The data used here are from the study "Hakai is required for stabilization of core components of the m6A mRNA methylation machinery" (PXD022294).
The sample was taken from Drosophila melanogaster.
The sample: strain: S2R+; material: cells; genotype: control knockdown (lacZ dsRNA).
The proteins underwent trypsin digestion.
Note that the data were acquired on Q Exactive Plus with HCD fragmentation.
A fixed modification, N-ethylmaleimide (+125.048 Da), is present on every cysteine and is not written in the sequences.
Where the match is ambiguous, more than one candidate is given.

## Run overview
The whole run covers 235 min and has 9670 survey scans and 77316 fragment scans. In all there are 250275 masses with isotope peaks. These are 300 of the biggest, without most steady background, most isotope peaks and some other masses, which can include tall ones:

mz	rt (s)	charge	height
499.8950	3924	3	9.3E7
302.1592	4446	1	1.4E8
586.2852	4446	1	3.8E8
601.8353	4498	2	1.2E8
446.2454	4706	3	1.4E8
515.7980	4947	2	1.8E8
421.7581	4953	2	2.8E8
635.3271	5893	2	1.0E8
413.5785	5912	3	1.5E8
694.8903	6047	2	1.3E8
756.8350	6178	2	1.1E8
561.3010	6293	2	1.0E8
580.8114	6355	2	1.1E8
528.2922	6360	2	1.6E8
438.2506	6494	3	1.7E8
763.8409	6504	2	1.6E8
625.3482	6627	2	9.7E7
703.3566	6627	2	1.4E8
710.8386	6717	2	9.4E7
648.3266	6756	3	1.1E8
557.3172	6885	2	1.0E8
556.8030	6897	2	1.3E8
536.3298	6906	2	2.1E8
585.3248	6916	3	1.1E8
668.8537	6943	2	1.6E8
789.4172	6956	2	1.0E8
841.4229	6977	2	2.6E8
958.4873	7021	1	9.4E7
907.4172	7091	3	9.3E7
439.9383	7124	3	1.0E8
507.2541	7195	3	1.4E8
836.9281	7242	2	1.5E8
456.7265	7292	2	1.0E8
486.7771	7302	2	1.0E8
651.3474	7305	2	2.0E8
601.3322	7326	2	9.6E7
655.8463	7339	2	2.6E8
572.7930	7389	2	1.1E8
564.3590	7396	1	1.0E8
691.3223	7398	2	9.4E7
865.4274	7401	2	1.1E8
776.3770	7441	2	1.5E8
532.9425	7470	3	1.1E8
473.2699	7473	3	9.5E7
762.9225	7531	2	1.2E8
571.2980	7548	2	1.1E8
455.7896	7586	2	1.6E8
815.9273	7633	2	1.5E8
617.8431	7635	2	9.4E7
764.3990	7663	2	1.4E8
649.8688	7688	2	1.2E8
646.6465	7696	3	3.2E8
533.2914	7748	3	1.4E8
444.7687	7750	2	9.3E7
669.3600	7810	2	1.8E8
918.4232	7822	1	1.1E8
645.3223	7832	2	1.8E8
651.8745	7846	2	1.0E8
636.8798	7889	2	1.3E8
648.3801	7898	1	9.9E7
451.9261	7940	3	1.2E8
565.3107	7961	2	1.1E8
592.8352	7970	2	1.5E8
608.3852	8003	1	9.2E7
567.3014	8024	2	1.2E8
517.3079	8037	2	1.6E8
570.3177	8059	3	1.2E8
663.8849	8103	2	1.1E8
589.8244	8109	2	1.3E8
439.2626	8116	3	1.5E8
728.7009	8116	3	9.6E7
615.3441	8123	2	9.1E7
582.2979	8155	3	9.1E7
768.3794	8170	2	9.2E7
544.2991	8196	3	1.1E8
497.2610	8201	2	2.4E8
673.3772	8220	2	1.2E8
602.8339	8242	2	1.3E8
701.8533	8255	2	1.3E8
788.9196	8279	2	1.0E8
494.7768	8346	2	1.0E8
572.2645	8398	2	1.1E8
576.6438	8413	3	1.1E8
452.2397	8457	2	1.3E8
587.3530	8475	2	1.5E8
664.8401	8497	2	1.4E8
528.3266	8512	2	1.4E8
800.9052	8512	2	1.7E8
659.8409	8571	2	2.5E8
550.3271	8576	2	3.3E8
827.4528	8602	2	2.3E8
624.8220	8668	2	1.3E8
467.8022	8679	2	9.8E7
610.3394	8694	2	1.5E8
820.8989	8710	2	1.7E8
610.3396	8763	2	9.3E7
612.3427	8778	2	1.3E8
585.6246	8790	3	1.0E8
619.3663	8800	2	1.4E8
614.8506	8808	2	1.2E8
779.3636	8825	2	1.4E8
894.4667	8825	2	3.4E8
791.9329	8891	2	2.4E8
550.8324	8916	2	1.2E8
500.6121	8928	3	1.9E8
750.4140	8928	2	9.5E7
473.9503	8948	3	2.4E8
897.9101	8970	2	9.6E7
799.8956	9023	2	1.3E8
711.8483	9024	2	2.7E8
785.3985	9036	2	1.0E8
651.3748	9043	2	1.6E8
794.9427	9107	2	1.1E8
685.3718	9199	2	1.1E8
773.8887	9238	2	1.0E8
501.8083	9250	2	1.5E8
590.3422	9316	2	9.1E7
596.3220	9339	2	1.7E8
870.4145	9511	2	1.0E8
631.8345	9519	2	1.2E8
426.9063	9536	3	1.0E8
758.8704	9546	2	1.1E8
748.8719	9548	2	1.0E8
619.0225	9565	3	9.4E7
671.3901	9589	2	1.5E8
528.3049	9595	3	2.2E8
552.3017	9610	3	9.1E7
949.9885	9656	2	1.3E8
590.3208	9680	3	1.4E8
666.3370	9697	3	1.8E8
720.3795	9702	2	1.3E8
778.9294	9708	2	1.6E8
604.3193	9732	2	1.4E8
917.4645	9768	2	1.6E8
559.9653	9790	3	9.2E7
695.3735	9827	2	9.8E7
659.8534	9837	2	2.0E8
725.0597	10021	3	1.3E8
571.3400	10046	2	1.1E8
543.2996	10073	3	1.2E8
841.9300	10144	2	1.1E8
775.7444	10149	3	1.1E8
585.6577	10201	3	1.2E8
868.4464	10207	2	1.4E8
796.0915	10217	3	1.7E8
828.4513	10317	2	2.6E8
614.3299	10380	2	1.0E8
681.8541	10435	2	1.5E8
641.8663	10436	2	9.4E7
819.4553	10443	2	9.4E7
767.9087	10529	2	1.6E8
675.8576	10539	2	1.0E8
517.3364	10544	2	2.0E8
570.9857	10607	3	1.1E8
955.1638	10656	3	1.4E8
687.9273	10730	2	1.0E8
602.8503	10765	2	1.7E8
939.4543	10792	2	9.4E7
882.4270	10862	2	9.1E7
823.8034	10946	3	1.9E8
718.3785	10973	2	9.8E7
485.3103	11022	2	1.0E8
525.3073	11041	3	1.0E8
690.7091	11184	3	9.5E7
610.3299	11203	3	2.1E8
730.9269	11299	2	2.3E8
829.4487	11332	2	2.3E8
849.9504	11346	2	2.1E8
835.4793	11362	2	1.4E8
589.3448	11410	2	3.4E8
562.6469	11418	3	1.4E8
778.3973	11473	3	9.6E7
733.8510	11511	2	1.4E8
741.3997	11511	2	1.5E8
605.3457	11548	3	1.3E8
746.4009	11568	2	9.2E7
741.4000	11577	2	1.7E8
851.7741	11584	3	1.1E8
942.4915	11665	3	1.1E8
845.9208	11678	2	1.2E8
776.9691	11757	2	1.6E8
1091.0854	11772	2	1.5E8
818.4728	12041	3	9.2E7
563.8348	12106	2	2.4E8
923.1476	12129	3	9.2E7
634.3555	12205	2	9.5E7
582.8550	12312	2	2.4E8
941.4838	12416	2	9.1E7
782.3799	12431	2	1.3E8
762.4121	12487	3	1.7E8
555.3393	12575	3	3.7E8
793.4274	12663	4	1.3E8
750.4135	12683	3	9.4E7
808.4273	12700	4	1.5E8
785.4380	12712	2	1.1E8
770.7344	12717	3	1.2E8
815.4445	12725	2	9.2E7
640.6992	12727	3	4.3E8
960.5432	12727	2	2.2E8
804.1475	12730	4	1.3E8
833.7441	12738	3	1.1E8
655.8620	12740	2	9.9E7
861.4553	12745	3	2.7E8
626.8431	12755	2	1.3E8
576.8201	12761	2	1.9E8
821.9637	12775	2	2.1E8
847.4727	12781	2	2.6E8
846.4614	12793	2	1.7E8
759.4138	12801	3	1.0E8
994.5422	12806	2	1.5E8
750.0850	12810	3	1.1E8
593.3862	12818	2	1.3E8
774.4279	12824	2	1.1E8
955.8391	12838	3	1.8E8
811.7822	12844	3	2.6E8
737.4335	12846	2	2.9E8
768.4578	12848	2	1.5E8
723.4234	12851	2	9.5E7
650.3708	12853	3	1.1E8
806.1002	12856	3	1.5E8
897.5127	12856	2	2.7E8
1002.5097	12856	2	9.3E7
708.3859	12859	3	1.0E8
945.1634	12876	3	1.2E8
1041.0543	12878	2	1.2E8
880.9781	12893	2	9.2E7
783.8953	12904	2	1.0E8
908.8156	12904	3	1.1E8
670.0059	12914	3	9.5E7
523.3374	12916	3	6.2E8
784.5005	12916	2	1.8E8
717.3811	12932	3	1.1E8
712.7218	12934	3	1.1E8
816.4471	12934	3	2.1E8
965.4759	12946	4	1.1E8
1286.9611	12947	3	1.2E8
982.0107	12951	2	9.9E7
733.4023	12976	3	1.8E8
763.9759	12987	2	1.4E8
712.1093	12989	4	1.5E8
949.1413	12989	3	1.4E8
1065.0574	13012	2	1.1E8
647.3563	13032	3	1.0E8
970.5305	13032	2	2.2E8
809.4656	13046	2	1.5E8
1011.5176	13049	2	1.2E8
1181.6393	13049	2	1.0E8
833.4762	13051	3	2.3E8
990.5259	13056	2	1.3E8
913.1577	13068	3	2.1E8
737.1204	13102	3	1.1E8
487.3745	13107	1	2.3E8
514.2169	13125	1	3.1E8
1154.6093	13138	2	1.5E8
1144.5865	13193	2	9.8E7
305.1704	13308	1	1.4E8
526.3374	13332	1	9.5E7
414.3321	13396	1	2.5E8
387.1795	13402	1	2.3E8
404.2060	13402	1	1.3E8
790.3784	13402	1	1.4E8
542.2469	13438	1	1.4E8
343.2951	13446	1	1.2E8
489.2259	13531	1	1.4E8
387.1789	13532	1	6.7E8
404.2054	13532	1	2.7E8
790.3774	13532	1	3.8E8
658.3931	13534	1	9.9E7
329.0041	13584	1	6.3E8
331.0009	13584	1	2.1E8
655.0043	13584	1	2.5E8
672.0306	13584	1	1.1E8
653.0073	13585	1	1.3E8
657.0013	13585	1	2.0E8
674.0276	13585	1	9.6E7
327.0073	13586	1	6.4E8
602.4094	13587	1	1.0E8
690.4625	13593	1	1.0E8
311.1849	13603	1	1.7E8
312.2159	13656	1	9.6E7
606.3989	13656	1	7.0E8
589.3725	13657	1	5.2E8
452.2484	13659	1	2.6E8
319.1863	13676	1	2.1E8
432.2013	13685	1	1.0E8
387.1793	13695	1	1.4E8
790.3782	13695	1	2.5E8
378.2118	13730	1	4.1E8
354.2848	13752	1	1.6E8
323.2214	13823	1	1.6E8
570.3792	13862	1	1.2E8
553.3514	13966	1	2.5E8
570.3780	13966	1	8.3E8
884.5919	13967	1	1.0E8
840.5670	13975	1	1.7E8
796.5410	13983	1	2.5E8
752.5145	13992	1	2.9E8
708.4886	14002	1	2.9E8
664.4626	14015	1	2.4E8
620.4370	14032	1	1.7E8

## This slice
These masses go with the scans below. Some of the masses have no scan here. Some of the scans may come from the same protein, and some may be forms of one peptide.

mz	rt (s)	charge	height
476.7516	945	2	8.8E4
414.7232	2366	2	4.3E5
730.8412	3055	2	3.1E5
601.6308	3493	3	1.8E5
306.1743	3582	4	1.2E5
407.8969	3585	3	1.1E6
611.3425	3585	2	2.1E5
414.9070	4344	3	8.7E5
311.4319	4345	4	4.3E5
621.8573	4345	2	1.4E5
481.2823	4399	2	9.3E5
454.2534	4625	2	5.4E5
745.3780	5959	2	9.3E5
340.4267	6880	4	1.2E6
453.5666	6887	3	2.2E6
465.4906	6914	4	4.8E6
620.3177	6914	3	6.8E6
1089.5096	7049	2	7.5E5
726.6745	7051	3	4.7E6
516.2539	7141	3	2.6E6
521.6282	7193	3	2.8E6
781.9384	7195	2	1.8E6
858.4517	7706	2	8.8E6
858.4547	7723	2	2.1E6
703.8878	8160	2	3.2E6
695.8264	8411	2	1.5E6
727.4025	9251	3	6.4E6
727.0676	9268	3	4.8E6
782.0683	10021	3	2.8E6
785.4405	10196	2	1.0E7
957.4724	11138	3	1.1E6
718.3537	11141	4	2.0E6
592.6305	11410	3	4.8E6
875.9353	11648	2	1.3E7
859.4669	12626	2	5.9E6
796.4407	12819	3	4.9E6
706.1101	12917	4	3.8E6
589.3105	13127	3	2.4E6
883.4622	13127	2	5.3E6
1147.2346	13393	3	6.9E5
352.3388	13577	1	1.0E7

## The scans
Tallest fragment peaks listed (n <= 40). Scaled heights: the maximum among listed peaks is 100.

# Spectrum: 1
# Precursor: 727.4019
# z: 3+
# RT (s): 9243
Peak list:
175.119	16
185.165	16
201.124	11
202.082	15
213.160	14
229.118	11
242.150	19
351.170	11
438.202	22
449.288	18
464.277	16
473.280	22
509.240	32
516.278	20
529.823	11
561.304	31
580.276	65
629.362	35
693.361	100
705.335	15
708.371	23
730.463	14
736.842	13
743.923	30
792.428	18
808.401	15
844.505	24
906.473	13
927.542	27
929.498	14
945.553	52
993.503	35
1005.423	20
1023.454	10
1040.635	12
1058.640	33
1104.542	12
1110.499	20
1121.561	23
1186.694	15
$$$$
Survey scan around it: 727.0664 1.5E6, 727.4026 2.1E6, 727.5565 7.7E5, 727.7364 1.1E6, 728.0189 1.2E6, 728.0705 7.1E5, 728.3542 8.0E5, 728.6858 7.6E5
Rank 1: VIVHPALNTLQSNVLAASM[Oxidation]GK picked at isotope +1 99%
Source protein: Phosphoinositide 3-kinase (Pi3K68D, Q9VTN5)
Fragment matches: 185.165: a2; 202.082: SN internal; 213.160: b2; 242.150: LQ internal; 351.170: y3; 438.202: y4; 449.288: b4; 464.277: b9-H2O²⁺; 473.280: b9²⁺; 509.240: y5; 516.278: y6-CH4SO; 529.823: b10²⁺; 580.276: y6; 629.362: y7-CH4SO; 693.361: y7; 730.463: b7; 743.923: b14²⁺; 792.428: y8; 844.505: b8; 906.473: y9; 927.542: b9-H2O; 945.553: b9; 993.503: y10; 1040.635: b10-H2O; 1058.640: b10; 1104.542: y11-NH3; 1121.561: y11; 1186.694: b11

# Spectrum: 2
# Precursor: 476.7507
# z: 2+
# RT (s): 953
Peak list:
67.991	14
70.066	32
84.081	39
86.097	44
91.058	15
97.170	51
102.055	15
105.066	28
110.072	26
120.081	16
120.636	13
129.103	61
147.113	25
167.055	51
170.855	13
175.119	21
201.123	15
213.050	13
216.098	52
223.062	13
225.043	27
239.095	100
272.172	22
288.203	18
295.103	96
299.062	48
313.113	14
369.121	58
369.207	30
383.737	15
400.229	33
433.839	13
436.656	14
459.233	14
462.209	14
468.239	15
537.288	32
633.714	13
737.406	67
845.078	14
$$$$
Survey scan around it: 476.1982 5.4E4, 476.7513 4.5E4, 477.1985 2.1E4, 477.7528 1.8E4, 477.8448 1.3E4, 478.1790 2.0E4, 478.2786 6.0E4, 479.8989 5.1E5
Rank 1: SQSLHQPR 85% or anything else 15%
Source protein: Phosphoinositide 3-kinase (Pi3K68D, Q9VTN5)
Fragment matches: 70.066: imm. P; 86.097: imm. L/I; 110.072: imm. H; 175.119: y1; 216.098: b2; 272.172: y2; 369.207: y6²⁺; 400.229: y3; 468.239: parent-NH3²⁺; 537.288: y4; 737.406: y6

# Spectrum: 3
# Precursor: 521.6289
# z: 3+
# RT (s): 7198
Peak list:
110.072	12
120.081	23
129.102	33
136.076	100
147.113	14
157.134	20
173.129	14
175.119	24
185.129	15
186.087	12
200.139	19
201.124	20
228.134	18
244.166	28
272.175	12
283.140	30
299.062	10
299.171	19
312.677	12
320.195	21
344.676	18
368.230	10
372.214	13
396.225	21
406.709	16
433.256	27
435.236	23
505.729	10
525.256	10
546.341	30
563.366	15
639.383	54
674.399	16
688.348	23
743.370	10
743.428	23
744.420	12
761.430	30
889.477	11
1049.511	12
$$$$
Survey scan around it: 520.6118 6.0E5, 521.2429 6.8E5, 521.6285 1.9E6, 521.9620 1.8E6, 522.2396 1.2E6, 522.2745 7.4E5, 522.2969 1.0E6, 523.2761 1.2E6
Rank 1: RLYLQSYPNALPK 99%
Source protein: Phosphoinositide 3-kinase (Pi3K68D, Q9VTN5)
Fragment matches: 129.102: y1-H2O; 136.076: imm. Y; 147.113: y1; 157.134: AL-CO internal; 185.129: AL internal; 186.087: NA internal; 244.166: y2; 283.140: PNA internal; 299.171: NAL internal; 320.195: y6²⁺; 372.214: b6-H2O²⁺; 396.225: PNAL internal; 433.256: b3; 546.341: b4; 639.383: y6; 674.399: b5; 761.430: b6; 889.477: y8

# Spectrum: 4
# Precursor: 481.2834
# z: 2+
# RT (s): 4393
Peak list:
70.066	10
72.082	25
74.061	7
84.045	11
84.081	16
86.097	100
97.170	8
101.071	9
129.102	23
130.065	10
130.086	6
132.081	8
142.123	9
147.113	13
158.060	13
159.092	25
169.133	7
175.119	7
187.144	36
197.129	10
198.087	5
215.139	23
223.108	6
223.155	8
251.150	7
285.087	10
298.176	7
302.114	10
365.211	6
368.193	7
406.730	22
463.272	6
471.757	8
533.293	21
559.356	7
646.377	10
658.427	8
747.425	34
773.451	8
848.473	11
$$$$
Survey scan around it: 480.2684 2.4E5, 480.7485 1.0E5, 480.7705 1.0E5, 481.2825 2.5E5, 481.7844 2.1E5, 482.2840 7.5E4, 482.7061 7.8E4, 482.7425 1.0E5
Rank 1: LTTIAESVK 99%
Source protein: Phosphoinositide 3-kinase (Pi3K68D, Q9VTN5)
Fragment matches: 72.082: imm. V; 74.061: imm. T; 84.045: imm. E-H2O; 84.081: imm. K-NH3; 86.097: imm. L/I; 129.102: y1-H2O; 130.086: y1-NH3; 147.113: y1; 187.144: a2; 197.129: b2-H2O; 215.139: b2; 298.176: b3-H2O; 365.211: y7-H2O²⁺; 533.293: y5; 646.377: y6; 747.425: y7; 848.473: y8

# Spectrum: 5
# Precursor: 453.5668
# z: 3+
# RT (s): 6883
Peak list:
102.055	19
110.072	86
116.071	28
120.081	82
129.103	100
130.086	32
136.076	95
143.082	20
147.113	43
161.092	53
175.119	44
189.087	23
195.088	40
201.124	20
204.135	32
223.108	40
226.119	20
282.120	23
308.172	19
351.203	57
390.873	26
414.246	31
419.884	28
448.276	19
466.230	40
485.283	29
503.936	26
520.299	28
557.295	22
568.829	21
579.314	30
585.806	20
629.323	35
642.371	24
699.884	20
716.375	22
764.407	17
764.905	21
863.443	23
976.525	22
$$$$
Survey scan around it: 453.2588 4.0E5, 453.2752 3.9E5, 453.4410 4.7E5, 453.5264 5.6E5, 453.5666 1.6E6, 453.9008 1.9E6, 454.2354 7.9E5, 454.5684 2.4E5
Rank 1: TSGHLFHIDFGK 99%
Source protein: Phosphoinositide 3-kinase (Pi3K68D, Q9VTN5)
Fragment matches: 110.072: imm. H; 120.081: imm. F; 129.103: y1-H2O; 130.086: y1-NH3; 147.113: y1; 161.092: a2; 189.087: b2; 195.088: GH internal; 204.135: y2; 282.120: SGH internal; 308.172: GHL internal; 351.203: y3; 390.873: y10³⁺; 419.884: y11³⁺; 466.230: y4; 557.295: y9²⁺; 579.314: y5; 585.806: y10²⁺; 629.323: y11²⁺; 716.375: y6; 863.443: y7; 976.525: y8

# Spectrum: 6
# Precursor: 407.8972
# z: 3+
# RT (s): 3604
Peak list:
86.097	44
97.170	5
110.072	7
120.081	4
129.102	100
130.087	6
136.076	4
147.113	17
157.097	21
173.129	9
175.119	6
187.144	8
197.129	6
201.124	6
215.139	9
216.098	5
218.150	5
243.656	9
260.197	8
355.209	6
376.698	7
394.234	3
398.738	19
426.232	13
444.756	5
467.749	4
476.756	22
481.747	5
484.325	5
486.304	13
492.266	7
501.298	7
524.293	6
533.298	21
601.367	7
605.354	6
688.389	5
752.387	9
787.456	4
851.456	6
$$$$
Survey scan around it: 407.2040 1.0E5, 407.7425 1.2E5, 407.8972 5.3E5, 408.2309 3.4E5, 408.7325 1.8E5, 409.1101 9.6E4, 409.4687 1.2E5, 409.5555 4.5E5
Rank 1: GVLTVM[Oxidation]IHHAK 99%
Source protein: Phosphoinositide 3-kinase (Pi3K68D, Q9VTN5)
Fragment matches: 86.097: imm. L/I; 110.072: imm. H; 129.102: a2; 130.087: y1-NH3; 147.113: y1; 157.097: b2; 187.144: LT-CO internal; 197.129: LT-H2O internal; 201.124: y2-NH3; 215.139: LT internal; 218.150: y2; 355.209: y3; 376.698: y6²⁺; 394.234: y7-CH4SO²⁺; 426.232: y7²⁺; 444.756: y8-CH4SO²⁺; 467.749: y8-H2O²⁺; 476.756: y8²⁺; 492.266: y4; 501.298: y9-CH4SO²⁺; 524.293: y9-H2O²⁺; 533.298: y9²⁺; 605.354: y5; 688.389: y6-CH4SO; 752.387: y6; 787.456: y7-CH4SO; 851.456: y7

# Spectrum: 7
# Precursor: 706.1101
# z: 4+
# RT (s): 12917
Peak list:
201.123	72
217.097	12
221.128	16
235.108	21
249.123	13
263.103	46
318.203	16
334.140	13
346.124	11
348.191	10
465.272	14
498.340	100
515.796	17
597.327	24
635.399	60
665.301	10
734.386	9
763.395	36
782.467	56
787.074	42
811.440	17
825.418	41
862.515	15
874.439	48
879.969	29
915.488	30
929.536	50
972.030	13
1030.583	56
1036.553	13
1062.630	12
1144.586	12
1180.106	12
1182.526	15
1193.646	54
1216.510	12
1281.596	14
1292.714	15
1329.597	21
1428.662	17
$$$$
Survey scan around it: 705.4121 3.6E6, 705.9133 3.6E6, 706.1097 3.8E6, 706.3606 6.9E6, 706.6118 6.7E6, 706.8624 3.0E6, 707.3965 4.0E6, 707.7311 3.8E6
Rank 1: SLFDASEEIAHSELVYTFFHPLLR 99%
Source protein: Phosphoinositide 3-kinase (Pi3K68D, Q9VTN5)
Fragment matches: 201.123: b2; 221.128: TF-CO internal; 235.108: FD-CO internal; 249.123: TF internal; 263.103: FD internal; 318.203: y5²⁺; 334.140: FDA internal; 346.124: SEE internal; 348.191: b3; 465.272: y7²⁺; 498.340: y4; 515.796: y8²⁺; 597.327: y9²⁺; 635.399: y5; 734.386: y18³⁺; 763.395: y19³⁺; 782.467: y6; 787.074: y20³⁺; 811.440: y13²⁺; 825.418: y21³⁺; 874.439: y22³⁺; 879.969: y14²⁺; 915.488: y15²⁺; 929.536: y7; 972.030: y16²⁺; 1030.583: y8; 1036.553: y17²⁺; 1144.586: y19²⁺; 1180.106: y20²⁺; 1193.646: y9; 1292.714: y10

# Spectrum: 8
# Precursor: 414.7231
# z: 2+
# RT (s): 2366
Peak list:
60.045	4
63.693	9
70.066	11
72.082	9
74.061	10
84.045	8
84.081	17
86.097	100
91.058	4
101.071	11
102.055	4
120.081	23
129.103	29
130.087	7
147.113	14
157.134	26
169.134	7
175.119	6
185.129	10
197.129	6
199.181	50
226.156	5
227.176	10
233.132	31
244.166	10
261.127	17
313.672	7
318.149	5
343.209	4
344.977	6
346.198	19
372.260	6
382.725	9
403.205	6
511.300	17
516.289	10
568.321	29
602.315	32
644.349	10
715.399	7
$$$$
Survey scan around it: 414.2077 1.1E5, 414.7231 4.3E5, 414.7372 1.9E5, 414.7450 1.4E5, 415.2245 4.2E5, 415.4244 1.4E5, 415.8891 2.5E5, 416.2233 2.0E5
Rank 1: M[Oxidation]LGPAPAR 98%
Source protein: Phosphoinositide 3-kinase (Pi3K68D, Q9VTN5)
Fragment matches: 70.066: imm. P; 86.097: imm. L/I; 175.119: y1; 197.129: b2-CH4SO; 233.132: a2; 261.127: b2; 318.149: b3; 343.209: y3; 382.725: parent-CH4SO²⁺; 511.300: y5; 568.321: y6

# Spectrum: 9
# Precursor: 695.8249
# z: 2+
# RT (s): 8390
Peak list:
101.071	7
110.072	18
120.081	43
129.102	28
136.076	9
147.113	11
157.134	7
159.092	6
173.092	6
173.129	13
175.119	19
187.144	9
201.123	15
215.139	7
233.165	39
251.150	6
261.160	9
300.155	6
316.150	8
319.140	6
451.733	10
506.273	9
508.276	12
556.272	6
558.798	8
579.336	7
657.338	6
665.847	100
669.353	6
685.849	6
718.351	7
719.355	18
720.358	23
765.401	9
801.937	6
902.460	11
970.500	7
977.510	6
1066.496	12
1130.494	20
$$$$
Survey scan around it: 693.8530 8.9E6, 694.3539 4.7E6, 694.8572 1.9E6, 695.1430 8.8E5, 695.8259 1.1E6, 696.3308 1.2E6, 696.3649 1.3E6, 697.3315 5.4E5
Rank 1: FLGDAQM[Oxidation]FGNFK 60% or anything else 40%
Source protein: Phosphoinositide 3-kinase (Pi3K68D, Q9VTN5), if the peptide is right
Fragment matches: 101.071: imm. Q; 120.081: imm. F; 129.102: y1-H2O; 147.113: y1; 233.165: a2; 261.160: b2; 319.140: FGN internal; 1066.496: y10-CH4SO; 1130.494: y10

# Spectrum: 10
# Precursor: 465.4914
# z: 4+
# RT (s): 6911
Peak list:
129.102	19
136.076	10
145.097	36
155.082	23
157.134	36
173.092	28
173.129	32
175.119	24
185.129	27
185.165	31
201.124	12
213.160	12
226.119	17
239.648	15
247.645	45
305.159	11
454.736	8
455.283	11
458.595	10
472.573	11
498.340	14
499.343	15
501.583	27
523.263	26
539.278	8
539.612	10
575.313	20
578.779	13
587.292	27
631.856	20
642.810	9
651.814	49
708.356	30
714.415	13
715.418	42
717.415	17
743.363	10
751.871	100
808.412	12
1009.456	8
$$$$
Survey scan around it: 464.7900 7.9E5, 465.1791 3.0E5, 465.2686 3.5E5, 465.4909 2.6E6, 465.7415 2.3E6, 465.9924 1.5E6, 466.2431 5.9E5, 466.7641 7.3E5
Rank 1: ATALSLEQHALDDYRR 99%
Source protein: Phosphoinositide 3-kinase (Pi3K68D, Q9VTN5)
Fragment matches: 136.076: imm. Y; 145.097: a2; 155.082: b2-H2O; 157.134: AL-CO internal; 173.092: b2; 173.129: LS-CO internal; 175.119: y1; 185.129: AL internal; 201.124: LS internal; 226.119: b3-H2O; 247.645: y3²⁺; 305.159: y4²⁺; 454.736: y7²⁺; 472.573: y11³⁺; 501.583: y12³⁺; 523.263: y8²⁺; 539.278: y13³⁺; 539.612: y13³⁺ 13C; 578.779: y9-NH3²⁺; 587.292: y9²⁺; 642.810: y10-H2O²⁺; 651.814: y10²⁺; 708.356: y11²⁺; 743.363: y12-NH3²⁺; 751.871: y12²⁺; 808.412: y13²⁺

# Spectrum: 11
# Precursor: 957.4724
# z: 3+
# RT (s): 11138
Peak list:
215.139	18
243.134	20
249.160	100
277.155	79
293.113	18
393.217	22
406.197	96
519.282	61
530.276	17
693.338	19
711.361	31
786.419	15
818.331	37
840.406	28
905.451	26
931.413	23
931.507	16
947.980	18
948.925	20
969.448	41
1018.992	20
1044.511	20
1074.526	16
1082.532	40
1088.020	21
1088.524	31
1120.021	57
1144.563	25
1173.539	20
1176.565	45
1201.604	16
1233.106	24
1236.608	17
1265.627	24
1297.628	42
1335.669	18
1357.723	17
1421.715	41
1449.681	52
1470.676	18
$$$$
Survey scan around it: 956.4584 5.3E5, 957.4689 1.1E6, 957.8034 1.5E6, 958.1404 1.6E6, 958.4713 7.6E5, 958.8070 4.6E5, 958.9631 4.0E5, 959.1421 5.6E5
Rank 1: LYELISDQRTDDPELLEFYHM[Oxidation]VK 99%
Source protein: Phosphoinositide 3-kinase (Pi3K68D, Q9VTN5)
Fragment matches: 215.139: EL-CO internal; 243.134: EL internal; 249.160: a2; 277.155: b2; 293.113: YE internal; 393.217: y3; 406.197: b3; 519.282: b4; 530.276: y4; 693.338: y5; 711.361: y11²⁺; 840.406: y6; 905.451: y7-CH4SO; 969.448: y7; 1018.992: y16²⁺; 1082.532: y8; 1088.020: y18-CH4SO²⁺; 1088.524: y18-CH4SO²⁺ 13C; 1120.021: y18²⁺; 1144.563: y19-CH4SO²⁺; 1176.565: y19²⁺; 1233.106: y20²⁺; 1265.627: y21-CH4SO²⁺; 1297.628: y21²⁺; 1357.723: y11-CH4SO; 1421.715: y11; 1449.681: b12

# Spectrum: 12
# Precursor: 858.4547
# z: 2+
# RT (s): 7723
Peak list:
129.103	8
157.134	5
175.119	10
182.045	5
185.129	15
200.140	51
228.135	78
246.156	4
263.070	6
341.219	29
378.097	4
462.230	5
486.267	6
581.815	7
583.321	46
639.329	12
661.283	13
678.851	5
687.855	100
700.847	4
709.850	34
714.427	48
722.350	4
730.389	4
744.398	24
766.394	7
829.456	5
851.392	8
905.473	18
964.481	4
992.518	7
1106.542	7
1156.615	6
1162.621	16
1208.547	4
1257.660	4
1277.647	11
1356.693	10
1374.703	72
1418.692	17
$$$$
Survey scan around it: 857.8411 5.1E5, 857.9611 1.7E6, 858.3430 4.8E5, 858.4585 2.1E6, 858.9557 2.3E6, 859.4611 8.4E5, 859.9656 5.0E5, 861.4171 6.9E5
Rank 1: ALLPSQSNPEAAATFAK 90%
Source protein: Phosphoinositide 3-kinase (Pi3K68D, Q9VTN5)
Fragment matches: 129.103: y1-H2O; 157.134: a2; 185.129: b2; 200.140: y2-H2O; 700.847: y14-H2O²⁺; 709.850: y14²⁺; 766.394: y15²⁺; 905.473: y9; 1106.542: y11; 1418.692: y14

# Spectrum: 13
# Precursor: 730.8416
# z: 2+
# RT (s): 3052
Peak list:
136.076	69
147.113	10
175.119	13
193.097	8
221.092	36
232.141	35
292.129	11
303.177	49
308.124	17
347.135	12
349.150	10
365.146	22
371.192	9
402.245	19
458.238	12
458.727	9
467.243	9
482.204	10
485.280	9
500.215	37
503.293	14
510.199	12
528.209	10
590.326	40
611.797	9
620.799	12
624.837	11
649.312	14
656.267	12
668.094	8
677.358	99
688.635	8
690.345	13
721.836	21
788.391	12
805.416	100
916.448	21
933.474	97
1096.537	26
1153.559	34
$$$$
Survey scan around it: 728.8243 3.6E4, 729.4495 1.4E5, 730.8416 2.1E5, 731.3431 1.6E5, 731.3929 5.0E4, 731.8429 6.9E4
Rank 1: YGSGYQQSSTVAGR 99%
Source protein: Phosphoinositide 3-kinase (Pi3K68D, Q9VTN5)
Fragment matches: 136.076: imm. Y; 175.119: y1; 193.097: a2; 221.092: b2; 232.141: y2; 292.129: YQ internal; 303.177: y3; 308.124: b3; 347.135: b4-H2O; 349.150: GYQ internal; 365.146: b4; 402.245: y4; 458.238: y9-H2O²⁺; 458.727: y9-NH3²⁺; 467.243: y9²⁺; 485.280: y5-H2O; 500.215: a5; 503.293: y5; 510.199: b5-H2O; 528.209: b5; 590.326: y6; 611.797: y12-H2O²⁺; 620.799: y12²⁺; 649.312: y13²⁺; 656.267: b6; 677.358: y7; 721.836: parent-H2O²⁺; 788.391: y8-NH3; 805.416: y8; 916.448: y9-NH3; 933.474: y9; 1096.537: y10; 1153.559: y11

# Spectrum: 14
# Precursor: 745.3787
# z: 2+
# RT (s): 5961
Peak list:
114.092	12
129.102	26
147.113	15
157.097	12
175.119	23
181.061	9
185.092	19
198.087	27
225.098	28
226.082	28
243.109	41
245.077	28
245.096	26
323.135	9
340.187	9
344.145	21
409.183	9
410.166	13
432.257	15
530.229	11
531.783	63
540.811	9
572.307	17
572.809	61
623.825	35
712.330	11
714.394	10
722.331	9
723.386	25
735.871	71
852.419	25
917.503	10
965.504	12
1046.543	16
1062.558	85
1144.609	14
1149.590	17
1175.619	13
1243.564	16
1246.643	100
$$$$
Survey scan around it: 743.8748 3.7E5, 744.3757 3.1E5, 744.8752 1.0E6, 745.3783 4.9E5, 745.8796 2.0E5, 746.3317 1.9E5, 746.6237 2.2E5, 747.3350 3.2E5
Rank 1: QNPSPLEYQSAVR picked at isotope +1 99%
Source protein: Phosphoinositide 3-kinase (Pi3K68D, Q9VTN5)
Fragment matches: 157.097: PS-CO internal; 175.119: y1; 185.092: PS internal; 225.098: b2-H2O; 226.082: b2-NH3; 243.109: b2; 323.135: b3-NH3; 340.187: PLE internal; 409.183: b4-H2O; 410.166: b4-NH3; 432.257: y4; 531.783: y9²⁺; 623.825: y11²⁺; 723.386: y6; 735.871: parent-H2O²⁺; 852.419: y7; 965.504: y8; 1062.558: y9; 1149.590: y10; 1246.643: y11

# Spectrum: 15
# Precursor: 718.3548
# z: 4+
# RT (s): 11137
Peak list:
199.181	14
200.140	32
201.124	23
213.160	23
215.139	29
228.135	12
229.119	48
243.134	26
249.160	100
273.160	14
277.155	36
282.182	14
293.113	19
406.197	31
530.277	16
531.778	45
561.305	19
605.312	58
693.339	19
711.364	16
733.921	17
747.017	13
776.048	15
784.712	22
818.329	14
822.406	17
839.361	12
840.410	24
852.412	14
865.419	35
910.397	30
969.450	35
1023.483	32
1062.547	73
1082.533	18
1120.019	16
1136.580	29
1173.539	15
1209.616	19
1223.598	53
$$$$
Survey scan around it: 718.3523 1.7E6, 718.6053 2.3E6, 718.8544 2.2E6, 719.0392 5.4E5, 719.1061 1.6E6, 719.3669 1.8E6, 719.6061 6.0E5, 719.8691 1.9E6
Same neutral mass as scan 11, at another charge and at about the same time. The peaks in common include scan 11's b3, y4, y5, y6, y7, y8, y11²⁺ and y18²⁺.
Rank 1: LYELISDQRTDDPELLEFYHM[Oxidation]VK 90%
Source protein: Phosphoinositide 3-kinase (Pi3K68D, Q9VTN5)
Fragment matches: 249.160: a2; 277.155: b2; 406.197: b3; 530.277: y4; 693.339: y5; 711.364: y11²⁺; 747.017: y18³⁺; 784.712: y19³⁺; 822.406: y20³⁺; 840.410: y6; 865.419: y21³⁺; 969.450: y7; 1082.533: y8; 1120.019: y18²⁺

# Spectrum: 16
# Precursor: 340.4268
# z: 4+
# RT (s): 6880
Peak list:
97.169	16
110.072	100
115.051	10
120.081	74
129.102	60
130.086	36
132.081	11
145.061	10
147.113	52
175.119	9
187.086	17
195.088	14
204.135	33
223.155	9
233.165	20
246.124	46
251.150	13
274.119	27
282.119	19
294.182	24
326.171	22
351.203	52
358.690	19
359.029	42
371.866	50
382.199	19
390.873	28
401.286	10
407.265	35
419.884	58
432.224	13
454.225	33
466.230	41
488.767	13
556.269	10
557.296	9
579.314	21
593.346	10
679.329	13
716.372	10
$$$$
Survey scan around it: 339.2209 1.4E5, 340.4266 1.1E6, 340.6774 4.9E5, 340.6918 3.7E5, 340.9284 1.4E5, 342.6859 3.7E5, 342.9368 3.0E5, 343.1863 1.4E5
The same neutral mass as scan 5, in a different charge state and at about the same time. Recurring here: that scan's y2, y3, y4, y5, y6, y9²⁺, y10³⁺ and y11³⁺.
Rank 1: TSGHLFHIDFGK 99%
Source protein: Phosphoinositide 3-kinase (Pi3K68D, Q9VTN5)
Fragment matches: 110.072: imm. H; 120.081: imm. F; 129.102: y1-H2O; 130.086: y1-NH3; 145.061: SG internal; 147.113: y1; 195.088: GH internal; 204.135: y2; 223.155: HL-CO internal; 251.150: HL internal; 282.119: SGH internal; 351.203: y3; 358.690: y6²⁺; 371.866: y9³⁺; 390.873: y10³⁺; 419.884: y11³⁺; 432.224: y7²⁺; 466.230: y4; 488.767: y8²⁺; 557.296: y9²⁺; 579.314: y5; 716.372: y6

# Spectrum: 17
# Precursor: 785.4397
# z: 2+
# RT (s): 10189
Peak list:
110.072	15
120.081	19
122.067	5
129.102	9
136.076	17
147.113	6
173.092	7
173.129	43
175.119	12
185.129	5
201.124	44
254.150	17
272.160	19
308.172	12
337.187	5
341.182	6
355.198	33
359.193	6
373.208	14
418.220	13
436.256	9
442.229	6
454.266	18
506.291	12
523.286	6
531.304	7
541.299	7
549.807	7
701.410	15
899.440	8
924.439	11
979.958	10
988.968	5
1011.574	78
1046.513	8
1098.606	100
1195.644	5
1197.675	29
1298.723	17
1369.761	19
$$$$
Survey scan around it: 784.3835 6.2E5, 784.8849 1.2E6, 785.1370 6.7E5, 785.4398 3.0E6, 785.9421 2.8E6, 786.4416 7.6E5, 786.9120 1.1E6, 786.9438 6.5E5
Rank 1: TVATVSPNVGLIGWR 99%
Source protein: Phosphoinositide 3-kinase (Pi3K68D, Q9VTN5)
Fragment matches: 173.092: AT internal; 173.129: a2; 175.119: y1; 201.124: b2; 254.150: b3-H2O; 272.160: b3; 355.198: b4-H2O; 359.193: ATVS internal; 373.208: b4; 418.220: y3; 454.266: b5-H2O; 506.291: y9²⁺; 531.304: y4; 541.299: b6-H2O; 549.807: y10²⁺; 701.410: y6; 1011.574: y9; 1098.606: y10; 1197.675: y11; 1298.723: y12; 1369.761: y13

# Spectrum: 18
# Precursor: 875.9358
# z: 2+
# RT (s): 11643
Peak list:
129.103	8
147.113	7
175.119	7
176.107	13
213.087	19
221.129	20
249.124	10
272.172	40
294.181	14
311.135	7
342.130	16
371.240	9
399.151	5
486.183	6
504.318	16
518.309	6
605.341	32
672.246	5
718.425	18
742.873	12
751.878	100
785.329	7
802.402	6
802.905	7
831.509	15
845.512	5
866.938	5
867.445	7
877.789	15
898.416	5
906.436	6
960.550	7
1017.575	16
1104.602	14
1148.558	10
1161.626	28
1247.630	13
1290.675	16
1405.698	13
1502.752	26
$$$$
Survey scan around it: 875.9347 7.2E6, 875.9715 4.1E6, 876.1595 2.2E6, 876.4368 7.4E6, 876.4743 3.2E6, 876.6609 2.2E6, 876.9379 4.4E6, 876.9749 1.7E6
Rank 1: FTPDEGSGELLSFVPR 99%
Source protein: Phosphoinositide 3-kinase (Pi3K68D, Q9VTN5)
Fragment matches: 175.119: y1; 213.087: PD internal; 221.129: a2; 249.124: b2; 272.172: y2; 342.130: PDE internal; 371.240: y3; 399.151: PDEG internal; 486.183: PDEGS internal; 518.309: y4; 605.341: y5; 718.425: y6; 742.873: y14-H2O²⁺; 751.878: y14²⁺; 802.402: y15²⁺; 802.905: y15²⁺ 13C; 831.509: y7; 866.938: parent-H2O²⁺; 867.445: parent-H2O²⁺ 13C; 960.550: y8; 1017.575: y9; 1104.602: y10; 1161.626: y11; 1290.675: y12; 1405.698: y13; 1502.752: y14

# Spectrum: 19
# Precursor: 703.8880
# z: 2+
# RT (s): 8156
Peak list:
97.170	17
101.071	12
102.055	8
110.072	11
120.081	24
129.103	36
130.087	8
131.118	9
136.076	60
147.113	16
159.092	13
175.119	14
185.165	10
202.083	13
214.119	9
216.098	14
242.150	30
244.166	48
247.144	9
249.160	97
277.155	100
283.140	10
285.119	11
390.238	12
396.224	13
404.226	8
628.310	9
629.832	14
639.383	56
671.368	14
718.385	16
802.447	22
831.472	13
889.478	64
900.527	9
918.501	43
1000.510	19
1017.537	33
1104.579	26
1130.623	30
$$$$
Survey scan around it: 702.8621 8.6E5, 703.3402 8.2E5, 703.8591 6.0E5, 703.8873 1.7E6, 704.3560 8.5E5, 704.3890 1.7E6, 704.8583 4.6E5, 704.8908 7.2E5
Against scan 3, this peptide measures about 156.10 Da lighter. Recurring here: scan 3's y1, y2, y6 and y8. Moved by the same mass: scan 3's b3 to 277.155 (b2 here), b4 to 390.238 (b3 here).
Rank 1: LYLQSYPNALPK 99%
Source protein: Phosphoinositide 3-kinase (Pi3K68D, Q9VTN5)
Fragment matches: 101.071: imm. Q; 129.103: y1-H2O; 130.087: y1-NH3; 136.076: imm. Y; 147.113: y1; 216.098: QS internal; 242.150: LQ internal; 244.166: y2; 249.160: a2; 277.155: b2; 283.140: PNA internal; 390.238: b3; 396.224: PNAL internal; 639.383: y6; 802.447: y7; 889.478: y8; 1000.510: y9-NH3; 1017.537: y9; 1130.623: y10

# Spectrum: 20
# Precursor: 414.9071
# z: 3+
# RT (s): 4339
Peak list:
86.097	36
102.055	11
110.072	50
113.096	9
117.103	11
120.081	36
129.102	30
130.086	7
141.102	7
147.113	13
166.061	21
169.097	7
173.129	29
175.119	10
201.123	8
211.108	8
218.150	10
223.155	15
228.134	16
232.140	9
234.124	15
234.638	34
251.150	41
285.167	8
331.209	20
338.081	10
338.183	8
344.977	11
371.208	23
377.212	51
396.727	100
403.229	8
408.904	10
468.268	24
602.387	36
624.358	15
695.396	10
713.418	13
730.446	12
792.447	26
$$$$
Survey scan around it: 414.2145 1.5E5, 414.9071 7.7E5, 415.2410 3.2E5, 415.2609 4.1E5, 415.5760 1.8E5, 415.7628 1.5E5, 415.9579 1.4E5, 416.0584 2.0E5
Rank 1: LHSLPAGVHVGR 99%
Source protein: Phosphoinositide 3-kinase (Pi3K68D, Q9VTN5)
Fragment matches: 86.097: imm. L/I; 110.072: imm. H; 141.102: PA-CO internal; 169.097: PA internal; 173.129: SL-CO internal; 175.119: y1; 201.123: SL internal; 223.155: a2; 228.134: AGV internal; 232.140: y2; 234.638: y4²⁺; 251.150: b2; 331.209: y3; 338.183: b3; 377.212: y11³⁺; 396.727: y8²⁺; 408.904: parent-H2O³⁺; 468.268: y4; 624.358: y6; 695.396: y7; 792.447: y8

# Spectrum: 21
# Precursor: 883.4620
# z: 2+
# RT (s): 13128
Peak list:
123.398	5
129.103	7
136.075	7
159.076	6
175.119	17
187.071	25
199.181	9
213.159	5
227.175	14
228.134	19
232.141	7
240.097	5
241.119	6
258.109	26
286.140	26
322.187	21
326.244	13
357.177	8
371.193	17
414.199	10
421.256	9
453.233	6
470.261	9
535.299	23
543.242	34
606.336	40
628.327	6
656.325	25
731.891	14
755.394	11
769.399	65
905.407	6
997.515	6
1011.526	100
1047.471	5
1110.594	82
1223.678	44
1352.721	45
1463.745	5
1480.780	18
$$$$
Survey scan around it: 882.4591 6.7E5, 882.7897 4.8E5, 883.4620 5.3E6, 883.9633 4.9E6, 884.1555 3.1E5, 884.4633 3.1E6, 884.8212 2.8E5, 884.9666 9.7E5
Rank 1: DAVQELVELYANVFR 99%
Source protein: Phosphoinositide 3-kinase (Pi3K68D, Q9VTN5)
Fragment matches: 136.075: imm. Y; 159.076: a2; 175.119: y1; 187.071: b2; 213.159: LV internal; 228.134: VQ internal; 240.097: QE-H2O internal; 258.109: QE internal; 286.140: b3; 322.187: y2; 357.177: VQE internal; 371.193: QEL internal; 414.199: b4; 421.256: y3; 470.261: VQEL internal; 535.299: y4; 543.242: b5; 606.336: y5; 628.327: a6; 656.325: b6; 731.891: y12-H2O²⁺; 755.394: b7; 769.399: y6; 997.515: b9; 1011.526: y8; 1110.594: y9; 1223.678: y10; 1352.721: y11; 1463.745: y12-NH3; 1480.780: y12

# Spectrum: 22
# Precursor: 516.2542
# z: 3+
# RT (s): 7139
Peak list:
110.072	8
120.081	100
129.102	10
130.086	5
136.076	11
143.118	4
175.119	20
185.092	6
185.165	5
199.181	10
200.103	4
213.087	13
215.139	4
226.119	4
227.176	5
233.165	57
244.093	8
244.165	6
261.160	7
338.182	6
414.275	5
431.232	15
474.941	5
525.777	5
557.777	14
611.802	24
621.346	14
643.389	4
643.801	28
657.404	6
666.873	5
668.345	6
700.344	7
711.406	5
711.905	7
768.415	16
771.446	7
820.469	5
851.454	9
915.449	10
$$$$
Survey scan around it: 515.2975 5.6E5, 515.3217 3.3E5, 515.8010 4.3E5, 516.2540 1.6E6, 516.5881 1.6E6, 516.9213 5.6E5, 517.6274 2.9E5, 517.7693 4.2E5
Rank 1: FLGDAQM[Oxidation]FGNFKR 99%
Source protein: Phosphoinositide 3-kinase (Pi3K68D, Q9VTN5)
Fragment matches: 120.081: imm. F; 175.119: y1; 200.103: AQ internal; 233.165: a2; 244.093: GDA internal; 261.160: b2; 525.777: y9-CH4SO²⁺; 557.777: y9²⁺; 611.802: y11-CH4SO²⁺; 621.346: y5; 643.801: y11²⁺; 668.345: y12-CH4SO²⁺; 700.344: y12²⁺; 768.415: y6; 851.454: y7-CH4SO; 915.449: y7

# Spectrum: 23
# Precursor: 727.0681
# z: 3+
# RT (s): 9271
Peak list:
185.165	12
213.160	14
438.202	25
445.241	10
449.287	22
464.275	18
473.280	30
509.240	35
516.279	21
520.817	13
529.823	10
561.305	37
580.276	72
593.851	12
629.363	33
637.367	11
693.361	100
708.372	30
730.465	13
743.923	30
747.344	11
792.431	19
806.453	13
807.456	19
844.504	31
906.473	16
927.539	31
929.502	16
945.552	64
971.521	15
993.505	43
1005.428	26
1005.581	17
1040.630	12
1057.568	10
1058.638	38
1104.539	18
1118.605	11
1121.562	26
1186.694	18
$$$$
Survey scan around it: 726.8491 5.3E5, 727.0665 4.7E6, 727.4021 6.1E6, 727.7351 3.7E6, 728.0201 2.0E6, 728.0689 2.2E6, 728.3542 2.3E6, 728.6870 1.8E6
Rank 1: VIVHPALNTLQSNVLAASM[Oxidation]GK 99%
Source protein: Phosphoinositide 3-kinase (Pi3K68D, Q9VTN5)
Fragment matches: 185.165: a2; 213.160: b2; 438.202: y4; 445.241: y5-CH4SO; 449.287: b4; 464.275: b9-H2O²⁺; 473.280: b9²⁺; 509.240: y5; 516.279: y6-CH4SO; 520.817: b10-H2O²⁺; 529.823: b10²⁺; 580.276: y6; 593.851: b11²⁺; 629.363: y7-CH4SO; 637.367: b12²⁺; 693.361: y7; 730.465: b7; 743.923: b14²⁺; 792.431: y8; 844.504: b8; 906.473: y9; 927.539: b9-H2O; 929.502: y10-CH4SO; 945.552: b9; 993.505: y10; 1040.630: b10-H2O; 1057.568: y11-CH4SO; 1058.638: b10; 1104.539: y11-NH3; 1121.562: y11; 1186.694: b11
Apparently also in the isolation window: NRPYTDEELDQIFPPGYK (3+, m/z 728.02): 561.305: y5; 708.372: y6; 747.344: b6; 1005.428: b8

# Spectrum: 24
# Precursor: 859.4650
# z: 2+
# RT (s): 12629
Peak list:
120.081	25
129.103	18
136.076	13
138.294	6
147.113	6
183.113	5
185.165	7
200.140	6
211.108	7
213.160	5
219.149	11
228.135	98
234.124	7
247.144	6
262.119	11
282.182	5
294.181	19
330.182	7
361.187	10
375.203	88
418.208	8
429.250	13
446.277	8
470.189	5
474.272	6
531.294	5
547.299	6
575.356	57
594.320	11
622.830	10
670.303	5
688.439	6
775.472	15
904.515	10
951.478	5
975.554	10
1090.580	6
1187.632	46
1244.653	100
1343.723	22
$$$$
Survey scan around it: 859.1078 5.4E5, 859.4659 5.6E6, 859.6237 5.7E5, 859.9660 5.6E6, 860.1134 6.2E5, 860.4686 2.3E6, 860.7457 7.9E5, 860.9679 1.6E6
Rank 1: INFVGPDAESLPAIFK 99%
Source protein: Phosphoinositide 3-kinase (Pi3K68D, Q9VTN5)
Fragment matches: 120.081: imm. F; 129.103: y1-H2O; 147.113: y1; 200.140: a2; 211.108: b2-NH3; 219.149: FV-CO internal; 228.135: b2; 234.124: NF-CO internal; 247.144: FV internal; 262.119: NF internal; 282.182: LPA internal; 294.181: y2; 361.187: NFV internal; 375.203: b3; 418.208: NFVG internal; 429.250: PAIF internal; 446.277: a4; 474.272: b4; 531.294: b5; 575.356: y5; 594.320: y11²⁺; 622.830: y12²⁺; 688.439: y6; 775.472: y7; 904.515: y8; 975.554: y9; 1090.580: y10; 1187.632: y11; 1244.653: y12; 1343.723: y13

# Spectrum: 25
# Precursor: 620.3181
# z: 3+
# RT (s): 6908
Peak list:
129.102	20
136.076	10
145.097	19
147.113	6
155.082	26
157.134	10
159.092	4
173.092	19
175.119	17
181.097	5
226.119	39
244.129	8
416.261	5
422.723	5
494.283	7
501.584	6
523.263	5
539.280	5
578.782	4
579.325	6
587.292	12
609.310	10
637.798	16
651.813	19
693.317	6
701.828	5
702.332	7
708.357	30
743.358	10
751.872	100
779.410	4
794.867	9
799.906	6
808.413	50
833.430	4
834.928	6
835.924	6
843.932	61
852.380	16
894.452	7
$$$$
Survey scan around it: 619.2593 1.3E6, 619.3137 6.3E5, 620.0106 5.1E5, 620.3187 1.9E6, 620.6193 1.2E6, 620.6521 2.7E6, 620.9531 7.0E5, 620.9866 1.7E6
Same neutral mass as scan 10, in a different charge state and at about the same time. The peaks in common include scan 10's y1, y8²⁺, y9²⁺, y10²⁺, y11²⁺, y12²⁺, y13²⁺ and y13³⁺.
Rank 1: ATALSLEQHALDDYRR 99%
Source protein: Phosphoinositide 3-kinase (Pi3K68D, Q9VTN5)
Fragment matches: 136.076: imm. Y; 145.097: a2; 155.082: b2-H2O; 173.092: b2; 175.119: y1; 226.119: b3-H2O; 244.129: b3; 494.283: y3; 523.263: y8²⁺; 539.280: y13³⁺; 578.782: y9-NH3²⁺; 587.292: y9²⁺; 609.310: y4; 651.813: y10²⁺; 708.357: y11²⁺; 743.358: y12-NH3²⁺; 751.872: y12²⁺; 799.906: y13-NH3²⁺; 808.413: y13²⁺; 834.928: y14-H2O²⁺; 843.932: y14²⁺; 894.452: y15²⁺

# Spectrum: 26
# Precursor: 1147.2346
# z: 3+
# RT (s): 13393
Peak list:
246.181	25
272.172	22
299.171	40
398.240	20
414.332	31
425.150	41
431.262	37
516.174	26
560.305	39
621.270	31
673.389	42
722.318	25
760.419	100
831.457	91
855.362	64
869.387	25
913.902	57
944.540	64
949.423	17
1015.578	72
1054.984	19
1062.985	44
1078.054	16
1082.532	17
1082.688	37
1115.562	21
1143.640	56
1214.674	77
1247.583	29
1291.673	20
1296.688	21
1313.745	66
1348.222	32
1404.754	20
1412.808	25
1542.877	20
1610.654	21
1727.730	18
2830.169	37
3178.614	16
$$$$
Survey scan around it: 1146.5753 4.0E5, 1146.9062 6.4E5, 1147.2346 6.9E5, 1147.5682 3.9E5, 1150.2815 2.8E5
Rank 1: GYGM[Oxidation]PVTFTCDIDSVVAQVVAQALASLEGQVK picked at isotope +2 98%
Source protein: Phosphoinositide 3-kinase (Pi3K68D, Q9VTN5)
Fragment matches: 246.181: y2; 299.171: VAQ internal; 398.240: VVAQ internal; 425.150: b4; 431.262: y4; 560.305: y5; 621.270: b6; 673.389: y6; 722.318: b7; 760.419: y7; 831.457: y8; 869.387: b8; 944.540: y9; 1015.578: y10; 1143.640: y11; 1214.674: y12; 1313.745: y13; 1412.808: y14; 1610.654: b14-H2O; 1727.730: b15

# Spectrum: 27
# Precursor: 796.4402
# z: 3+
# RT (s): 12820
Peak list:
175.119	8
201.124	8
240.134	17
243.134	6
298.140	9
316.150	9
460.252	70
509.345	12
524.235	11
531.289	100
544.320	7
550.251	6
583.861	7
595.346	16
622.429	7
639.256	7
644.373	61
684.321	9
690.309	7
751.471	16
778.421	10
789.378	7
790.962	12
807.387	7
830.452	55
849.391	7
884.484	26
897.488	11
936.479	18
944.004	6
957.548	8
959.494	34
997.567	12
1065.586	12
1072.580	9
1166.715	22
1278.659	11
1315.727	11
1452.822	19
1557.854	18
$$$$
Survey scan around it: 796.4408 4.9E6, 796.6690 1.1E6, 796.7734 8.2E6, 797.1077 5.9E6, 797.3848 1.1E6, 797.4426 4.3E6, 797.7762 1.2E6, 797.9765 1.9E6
Rank 1: GTVTDYAVKPIGLLEWLAPTSR 99%
Source protein: a variant or close relative of Phosphoinositide 3-kinase (Pi3K68D, Q9VTN5)
Fragment matches: 175.119: y1; 201.124: TV internal; 240.134: b3-H2O; 243.134: LE internal; 298.140: VTD-H2O internal; 316.150: VTD internal; 460.252: y4; 531.289: y5; 644.373: y6; 690.309: b7-H2O; 789.378: b8-H2O; 790.962: y14²⁺; 807.387: b8; 830.452: y7; 957.548: y17²⁺; 959.494: y8; 1065.586: y19²⁺; 1072.580: y9; 1315.727: b13; 1452.822: y13; 1557.854: b15

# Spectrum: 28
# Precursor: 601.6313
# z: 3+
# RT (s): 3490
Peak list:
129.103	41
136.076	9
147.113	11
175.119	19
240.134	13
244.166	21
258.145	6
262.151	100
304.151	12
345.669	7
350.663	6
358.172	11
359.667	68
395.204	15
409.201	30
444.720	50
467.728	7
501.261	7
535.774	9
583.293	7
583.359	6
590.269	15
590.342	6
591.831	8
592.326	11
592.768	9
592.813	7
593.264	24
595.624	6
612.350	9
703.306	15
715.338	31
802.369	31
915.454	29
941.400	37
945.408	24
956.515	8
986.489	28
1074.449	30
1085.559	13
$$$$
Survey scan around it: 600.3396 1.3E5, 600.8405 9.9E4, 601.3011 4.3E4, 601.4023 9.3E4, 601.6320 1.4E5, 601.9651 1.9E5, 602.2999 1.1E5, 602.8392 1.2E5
Rank 1: HSEVHQVAISPENAER 90%
Source protein: Phosphoinositide 3-kinase (Pi3K68D, Q9VTN5)
Fragment matches: 175.119: y1; 350.663: b6-H2O²⁺; 358.172: y6²⁺; 359.667: b6²⁺; 409.201: b7²⁺; 444.720: b8²⁺; 501.261: b9²⁺; 535.774: b10-H2O²⁺; 590.269: b5; 595.624: parent-H2O³⁺; 715.338: y6; 802.369: y7; 915.454: y8; 986.489: y9; 1085.559: y10

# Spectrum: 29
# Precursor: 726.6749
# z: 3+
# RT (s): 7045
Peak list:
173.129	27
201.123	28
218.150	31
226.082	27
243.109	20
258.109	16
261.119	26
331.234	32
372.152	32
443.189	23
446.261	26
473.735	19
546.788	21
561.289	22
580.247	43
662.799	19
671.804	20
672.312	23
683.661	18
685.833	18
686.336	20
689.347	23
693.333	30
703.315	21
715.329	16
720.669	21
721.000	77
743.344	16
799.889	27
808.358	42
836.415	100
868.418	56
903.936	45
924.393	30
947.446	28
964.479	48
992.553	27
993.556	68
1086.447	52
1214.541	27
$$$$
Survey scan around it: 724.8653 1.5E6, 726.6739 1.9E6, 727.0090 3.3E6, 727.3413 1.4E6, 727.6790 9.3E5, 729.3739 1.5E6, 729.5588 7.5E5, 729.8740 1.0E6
Rank 1: [Acetyl]-SNQAHIDYDKQFQDDLAK 99%
Source protein: Phosphoinositide 3-kinase (Pi3K68D, Q9VTN5)
Fragment matches: 201.123: y2-NH3; 218.150: y2; 226.082: b2-H2O; 243.109: NQ internal; 331.234: y3; 372.152: b3; 443.189: b4; 446.261: y4; 473.735: y8-H2O²⁺; 546.788: y9²⁺; 561.289: y5; 580.247: b5; 662.799: b11-H2O²⁺; 671.804: b11²⁺; 672.312: b11²⁺ 13C; 683.661: y17³⁺; 685.833: y11²⁺; 686.336: y11²⁺ 13C; 689.347: y6; 693.333: b6; 720.669: parent-H2O³⁺; 721.000: parent-NH3³⁺; 743.344: y12²⁺; 799.889: y13²⁺; 808.358: b7; 836.415: y7; 868.418: y14²⁺; 903.936: y15²⁺; 924.393: b15²⁺; 947.446: y8-NH3; 964.479: y8; 1086.447: b9; 1214.541: b10

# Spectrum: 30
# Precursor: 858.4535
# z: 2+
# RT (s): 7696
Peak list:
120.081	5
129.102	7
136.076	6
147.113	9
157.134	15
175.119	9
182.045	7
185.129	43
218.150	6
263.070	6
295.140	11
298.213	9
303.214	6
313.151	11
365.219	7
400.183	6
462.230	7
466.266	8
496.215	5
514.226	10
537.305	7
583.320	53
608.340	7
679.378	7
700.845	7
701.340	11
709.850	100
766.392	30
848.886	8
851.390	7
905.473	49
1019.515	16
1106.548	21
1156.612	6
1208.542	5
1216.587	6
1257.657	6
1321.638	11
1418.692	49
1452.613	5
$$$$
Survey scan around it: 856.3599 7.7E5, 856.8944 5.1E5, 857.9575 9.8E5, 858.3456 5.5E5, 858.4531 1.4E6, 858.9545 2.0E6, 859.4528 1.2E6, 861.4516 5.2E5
Same precursor as scan 12 and at about the same time. Shared peaks include that scan's b2, y9, y11, y14, y14²⁺ and y15²⁺.
Rank 1: ALLPSQSNPEAAATFAK 99%
Source protein: Phosphoinositide 3-kinase (Pi3K68D, Q9VTN5)
Fragment matches: 120.081: imm. F; 129.102: y1-H2O; 147.113: y1; 157.134: a2; 185.129: b2; 218.150: y2; 295.140: PSQ-H2O internal; 298.213: b3; 313.151: PSQ internal; 365.219: y3; 400.183: PSQS internal; 466.266: y4; 514.226: PSQSN internal; 537.305: y5; 608.340: y6; 679.378: y7; 700.845: y14-H2O²⁺; 701.340: y14-NH3²⁺; 709.850: y14²⁺; 766.392: y15²⁺; 905.473: y9; 1019.515: y10; 1106.548: y11; 1216.587: y12-H2O; 1321.638: y13; 1418.692: y14

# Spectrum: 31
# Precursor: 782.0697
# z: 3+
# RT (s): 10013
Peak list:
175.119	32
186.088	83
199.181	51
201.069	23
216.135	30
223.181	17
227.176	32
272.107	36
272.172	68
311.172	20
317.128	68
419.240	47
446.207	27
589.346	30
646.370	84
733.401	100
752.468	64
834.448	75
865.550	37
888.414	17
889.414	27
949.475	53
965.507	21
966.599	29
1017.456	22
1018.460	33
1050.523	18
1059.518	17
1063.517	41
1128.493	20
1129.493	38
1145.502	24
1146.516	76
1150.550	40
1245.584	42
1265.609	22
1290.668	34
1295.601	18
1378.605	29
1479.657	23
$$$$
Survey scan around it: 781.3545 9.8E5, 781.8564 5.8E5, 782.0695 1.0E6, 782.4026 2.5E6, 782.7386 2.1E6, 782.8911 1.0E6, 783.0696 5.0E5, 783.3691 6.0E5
Rank 1: LLSKPNVLTCSNDTSGGLFPR 99%
Source protein: Phosphoinositide 3-kinase (Pi3K68D, Q9VTN5)
Fragment matches: 175.119: y1; 199.181: a2; 216.135: SK internal; 227.176: b2; 272.172: y2; 311.172: PNV internal; 419.240: y3; 589.346: y5; 646.370: y6; 733.401: y7; 752.468: b7; 834.448: y8; 865.550: b8; 949.475: y9; 966.599: b9; 1050.523: y19-H2O²⁺; 1059.518: y19²⁺; 1063.517: y10; 1150.550: y11; 1378.605: y12; 1479.657: y13
Apparently also in the isolation window: ANMVQEAEEICAK (2+, m/z 780.85): 186.088: b2; 317.128: b3; 446.207: y3; 888.414: y7; 1017.456: y8

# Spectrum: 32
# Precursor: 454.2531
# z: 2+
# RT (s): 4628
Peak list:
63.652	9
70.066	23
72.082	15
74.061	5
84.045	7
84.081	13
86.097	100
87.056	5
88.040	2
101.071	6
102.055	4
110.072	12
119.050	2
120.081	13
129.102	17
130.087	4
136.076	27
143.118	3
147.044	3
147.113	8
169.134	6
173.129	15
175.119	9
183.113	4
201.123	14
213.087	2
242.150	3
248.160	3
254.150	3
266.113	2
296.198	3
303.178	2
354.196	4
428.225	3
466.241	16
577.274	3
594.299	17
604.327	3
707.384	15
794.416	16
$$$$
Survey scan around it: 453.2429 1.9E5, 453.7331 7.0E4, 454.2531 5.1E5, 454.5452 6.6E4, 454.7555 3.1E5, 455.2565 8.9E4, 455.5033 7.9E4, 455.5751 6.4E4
Rank 1: LSLQYQR 99%
Source protein: Phosphoinositide 3-kinase (Pi3K68D, Q9VTN5)
Fragment matches: 84.045: imm. Q-NH3; 86.097: imm. L/I; 101.071: imm. Q; 136.076: imm. Y; 173.129: a2; 175.119: y1; 183.113: b2-H2O; 201.123: b2; 242.150: LQ internal; 296.198: b3-H2O; 303.178: y2; 354.196: y5²⁺; 466.241: y3; 577.274: y4-NH3; 594.299: y4; 707.384: y5; 794.416: y6

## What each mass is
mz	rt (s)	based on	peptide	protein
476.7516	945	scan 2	SQSLHQPR	Pi3K68D
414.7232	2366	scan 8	M[Oxidation]LGPAPAR	Pi3K68D
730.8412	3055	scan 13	YGSGYQQSSTVAGR	Pi3K68D
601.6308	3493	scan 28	HSEVHQVAISPENAER	Pi3K68D
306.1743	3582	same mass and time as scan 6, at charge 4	GVLTVM[Oxidation]IHHAK	Pi3K68D
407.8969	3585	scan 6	GVLTVM[Oxidation]IHHAK	Pi3K68D
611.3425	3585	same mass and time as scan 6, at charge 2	GVLTVM[Oxidation]IHHAK	Pi3K68D
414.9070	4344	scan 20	LHSLPAGVHVGR	Pi3K68D
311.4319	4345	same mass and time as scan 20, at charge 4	LHSLPAGVHVGR	Pi3K68D
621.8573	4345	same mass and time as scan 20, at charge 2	LHSLPAGVHVGR	Pi3K68D
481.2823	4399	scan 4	LTTIAESVK	Pi3K68D
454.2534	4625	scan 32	LSLQYQR	Pi3K68D
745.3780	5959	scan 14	QNPSPLEYQSAVR picked at isotope +1	Pi3K68D
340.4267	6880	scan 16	TSGHLFHIDFGK	Pi3K68D
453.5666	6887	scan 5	TSGHLFHIDFGK	Pi3K68D
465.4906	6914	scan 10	ATALSLEQHALDDYRR	Pi3K68D
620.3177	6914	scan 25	ATALSLEQHALDDYRR	Pi3K68D
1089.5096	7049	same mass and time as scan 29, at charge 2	[Acetyl]-SNQAHIDYDKQFQDDLAK	Pi3K68D
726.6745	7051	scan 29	[Acetyl]-SNQAHIDYDKQFQDDLAK	Pi3K68D
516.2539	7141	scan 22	FLGDAQM[Oxidation]FGNFKR	Pi3K68D
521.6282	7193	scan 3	RLYLQSYPNALPK	Pi3K68D
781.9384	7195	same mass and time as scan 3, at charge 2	RLYLQSYPNALPK	Pi3K68D
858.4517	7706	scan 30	ALLPSQSNPEAAATFAK	Pi3K68D
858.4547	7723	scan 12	ALLPSQSNPEAAATFAK	Pi3K68D
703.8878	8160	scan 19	LYLQSYPNALPK	Pi3K68D
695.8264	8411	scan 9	FLGDAQM[Oxidation]FGNFK (uncertain)	Pi3K68D, if the peptide is right
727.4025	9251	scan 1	VIVHPALNTLQSNVLAASM[Oxidation]GK picked at isotope +1	Pi3K68D
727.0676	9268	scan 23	VIVHPALNTLQSNVLAASM[Oxidation]GK	Pi3K68D
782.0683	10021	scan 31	LLSKPNVLTCSNDTSGGLFPR	Pi3K68D
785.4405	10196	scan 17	TVATVSPNVGLIGWR	Pi3K68D
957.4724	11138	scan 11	LYELISDQRTDDPELLEFYHM[Oxidation]VK	Pi3K68D
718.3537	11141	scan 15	LYELISDQRTDDPELLEFYHM[Oxidation]VK	Pi3K68D
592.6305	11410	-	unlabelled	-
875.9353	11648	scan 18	FTPDEGSGELLSFVPR	Pi3K68D
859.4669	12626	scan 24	INFVGPDAESLPAIFK	Pi3K68D
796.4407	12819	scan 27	GTVTDYAVKPIGLLEWLAPTSR	a variant or close relative of Pi3K68D
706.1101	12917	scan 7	SLFDASEEIAHSELVYTFFHPLLR	Pi3K68D
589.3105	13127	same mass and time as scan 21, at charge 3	DAVQELVELYANVFR	Pi3K68D
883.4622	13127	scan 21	DAVQELVELYANVFR	Pi3K68D
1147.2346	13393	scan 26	GYGM[Oxidation]PVTFTCDIDSVVAQVVAQALASLEGQVK picked at isotope +2	Pi3K68D
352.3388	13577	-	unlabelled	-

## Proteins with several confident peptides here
- Scans 1, 2, 3, 4, 5, 6, 7, 8, 10, 11, 12, 13, 14, 15, 16, 17, 18, 19, 20, 21, 22, 23, 24, 25, 26, 27, 28, 29, 30, 31 and 32: 26 peptides of Phosphoinositide 3-kinase (Pi3K68D, Q9VTN5) or of its close relatives. Scan 9 may belong here too.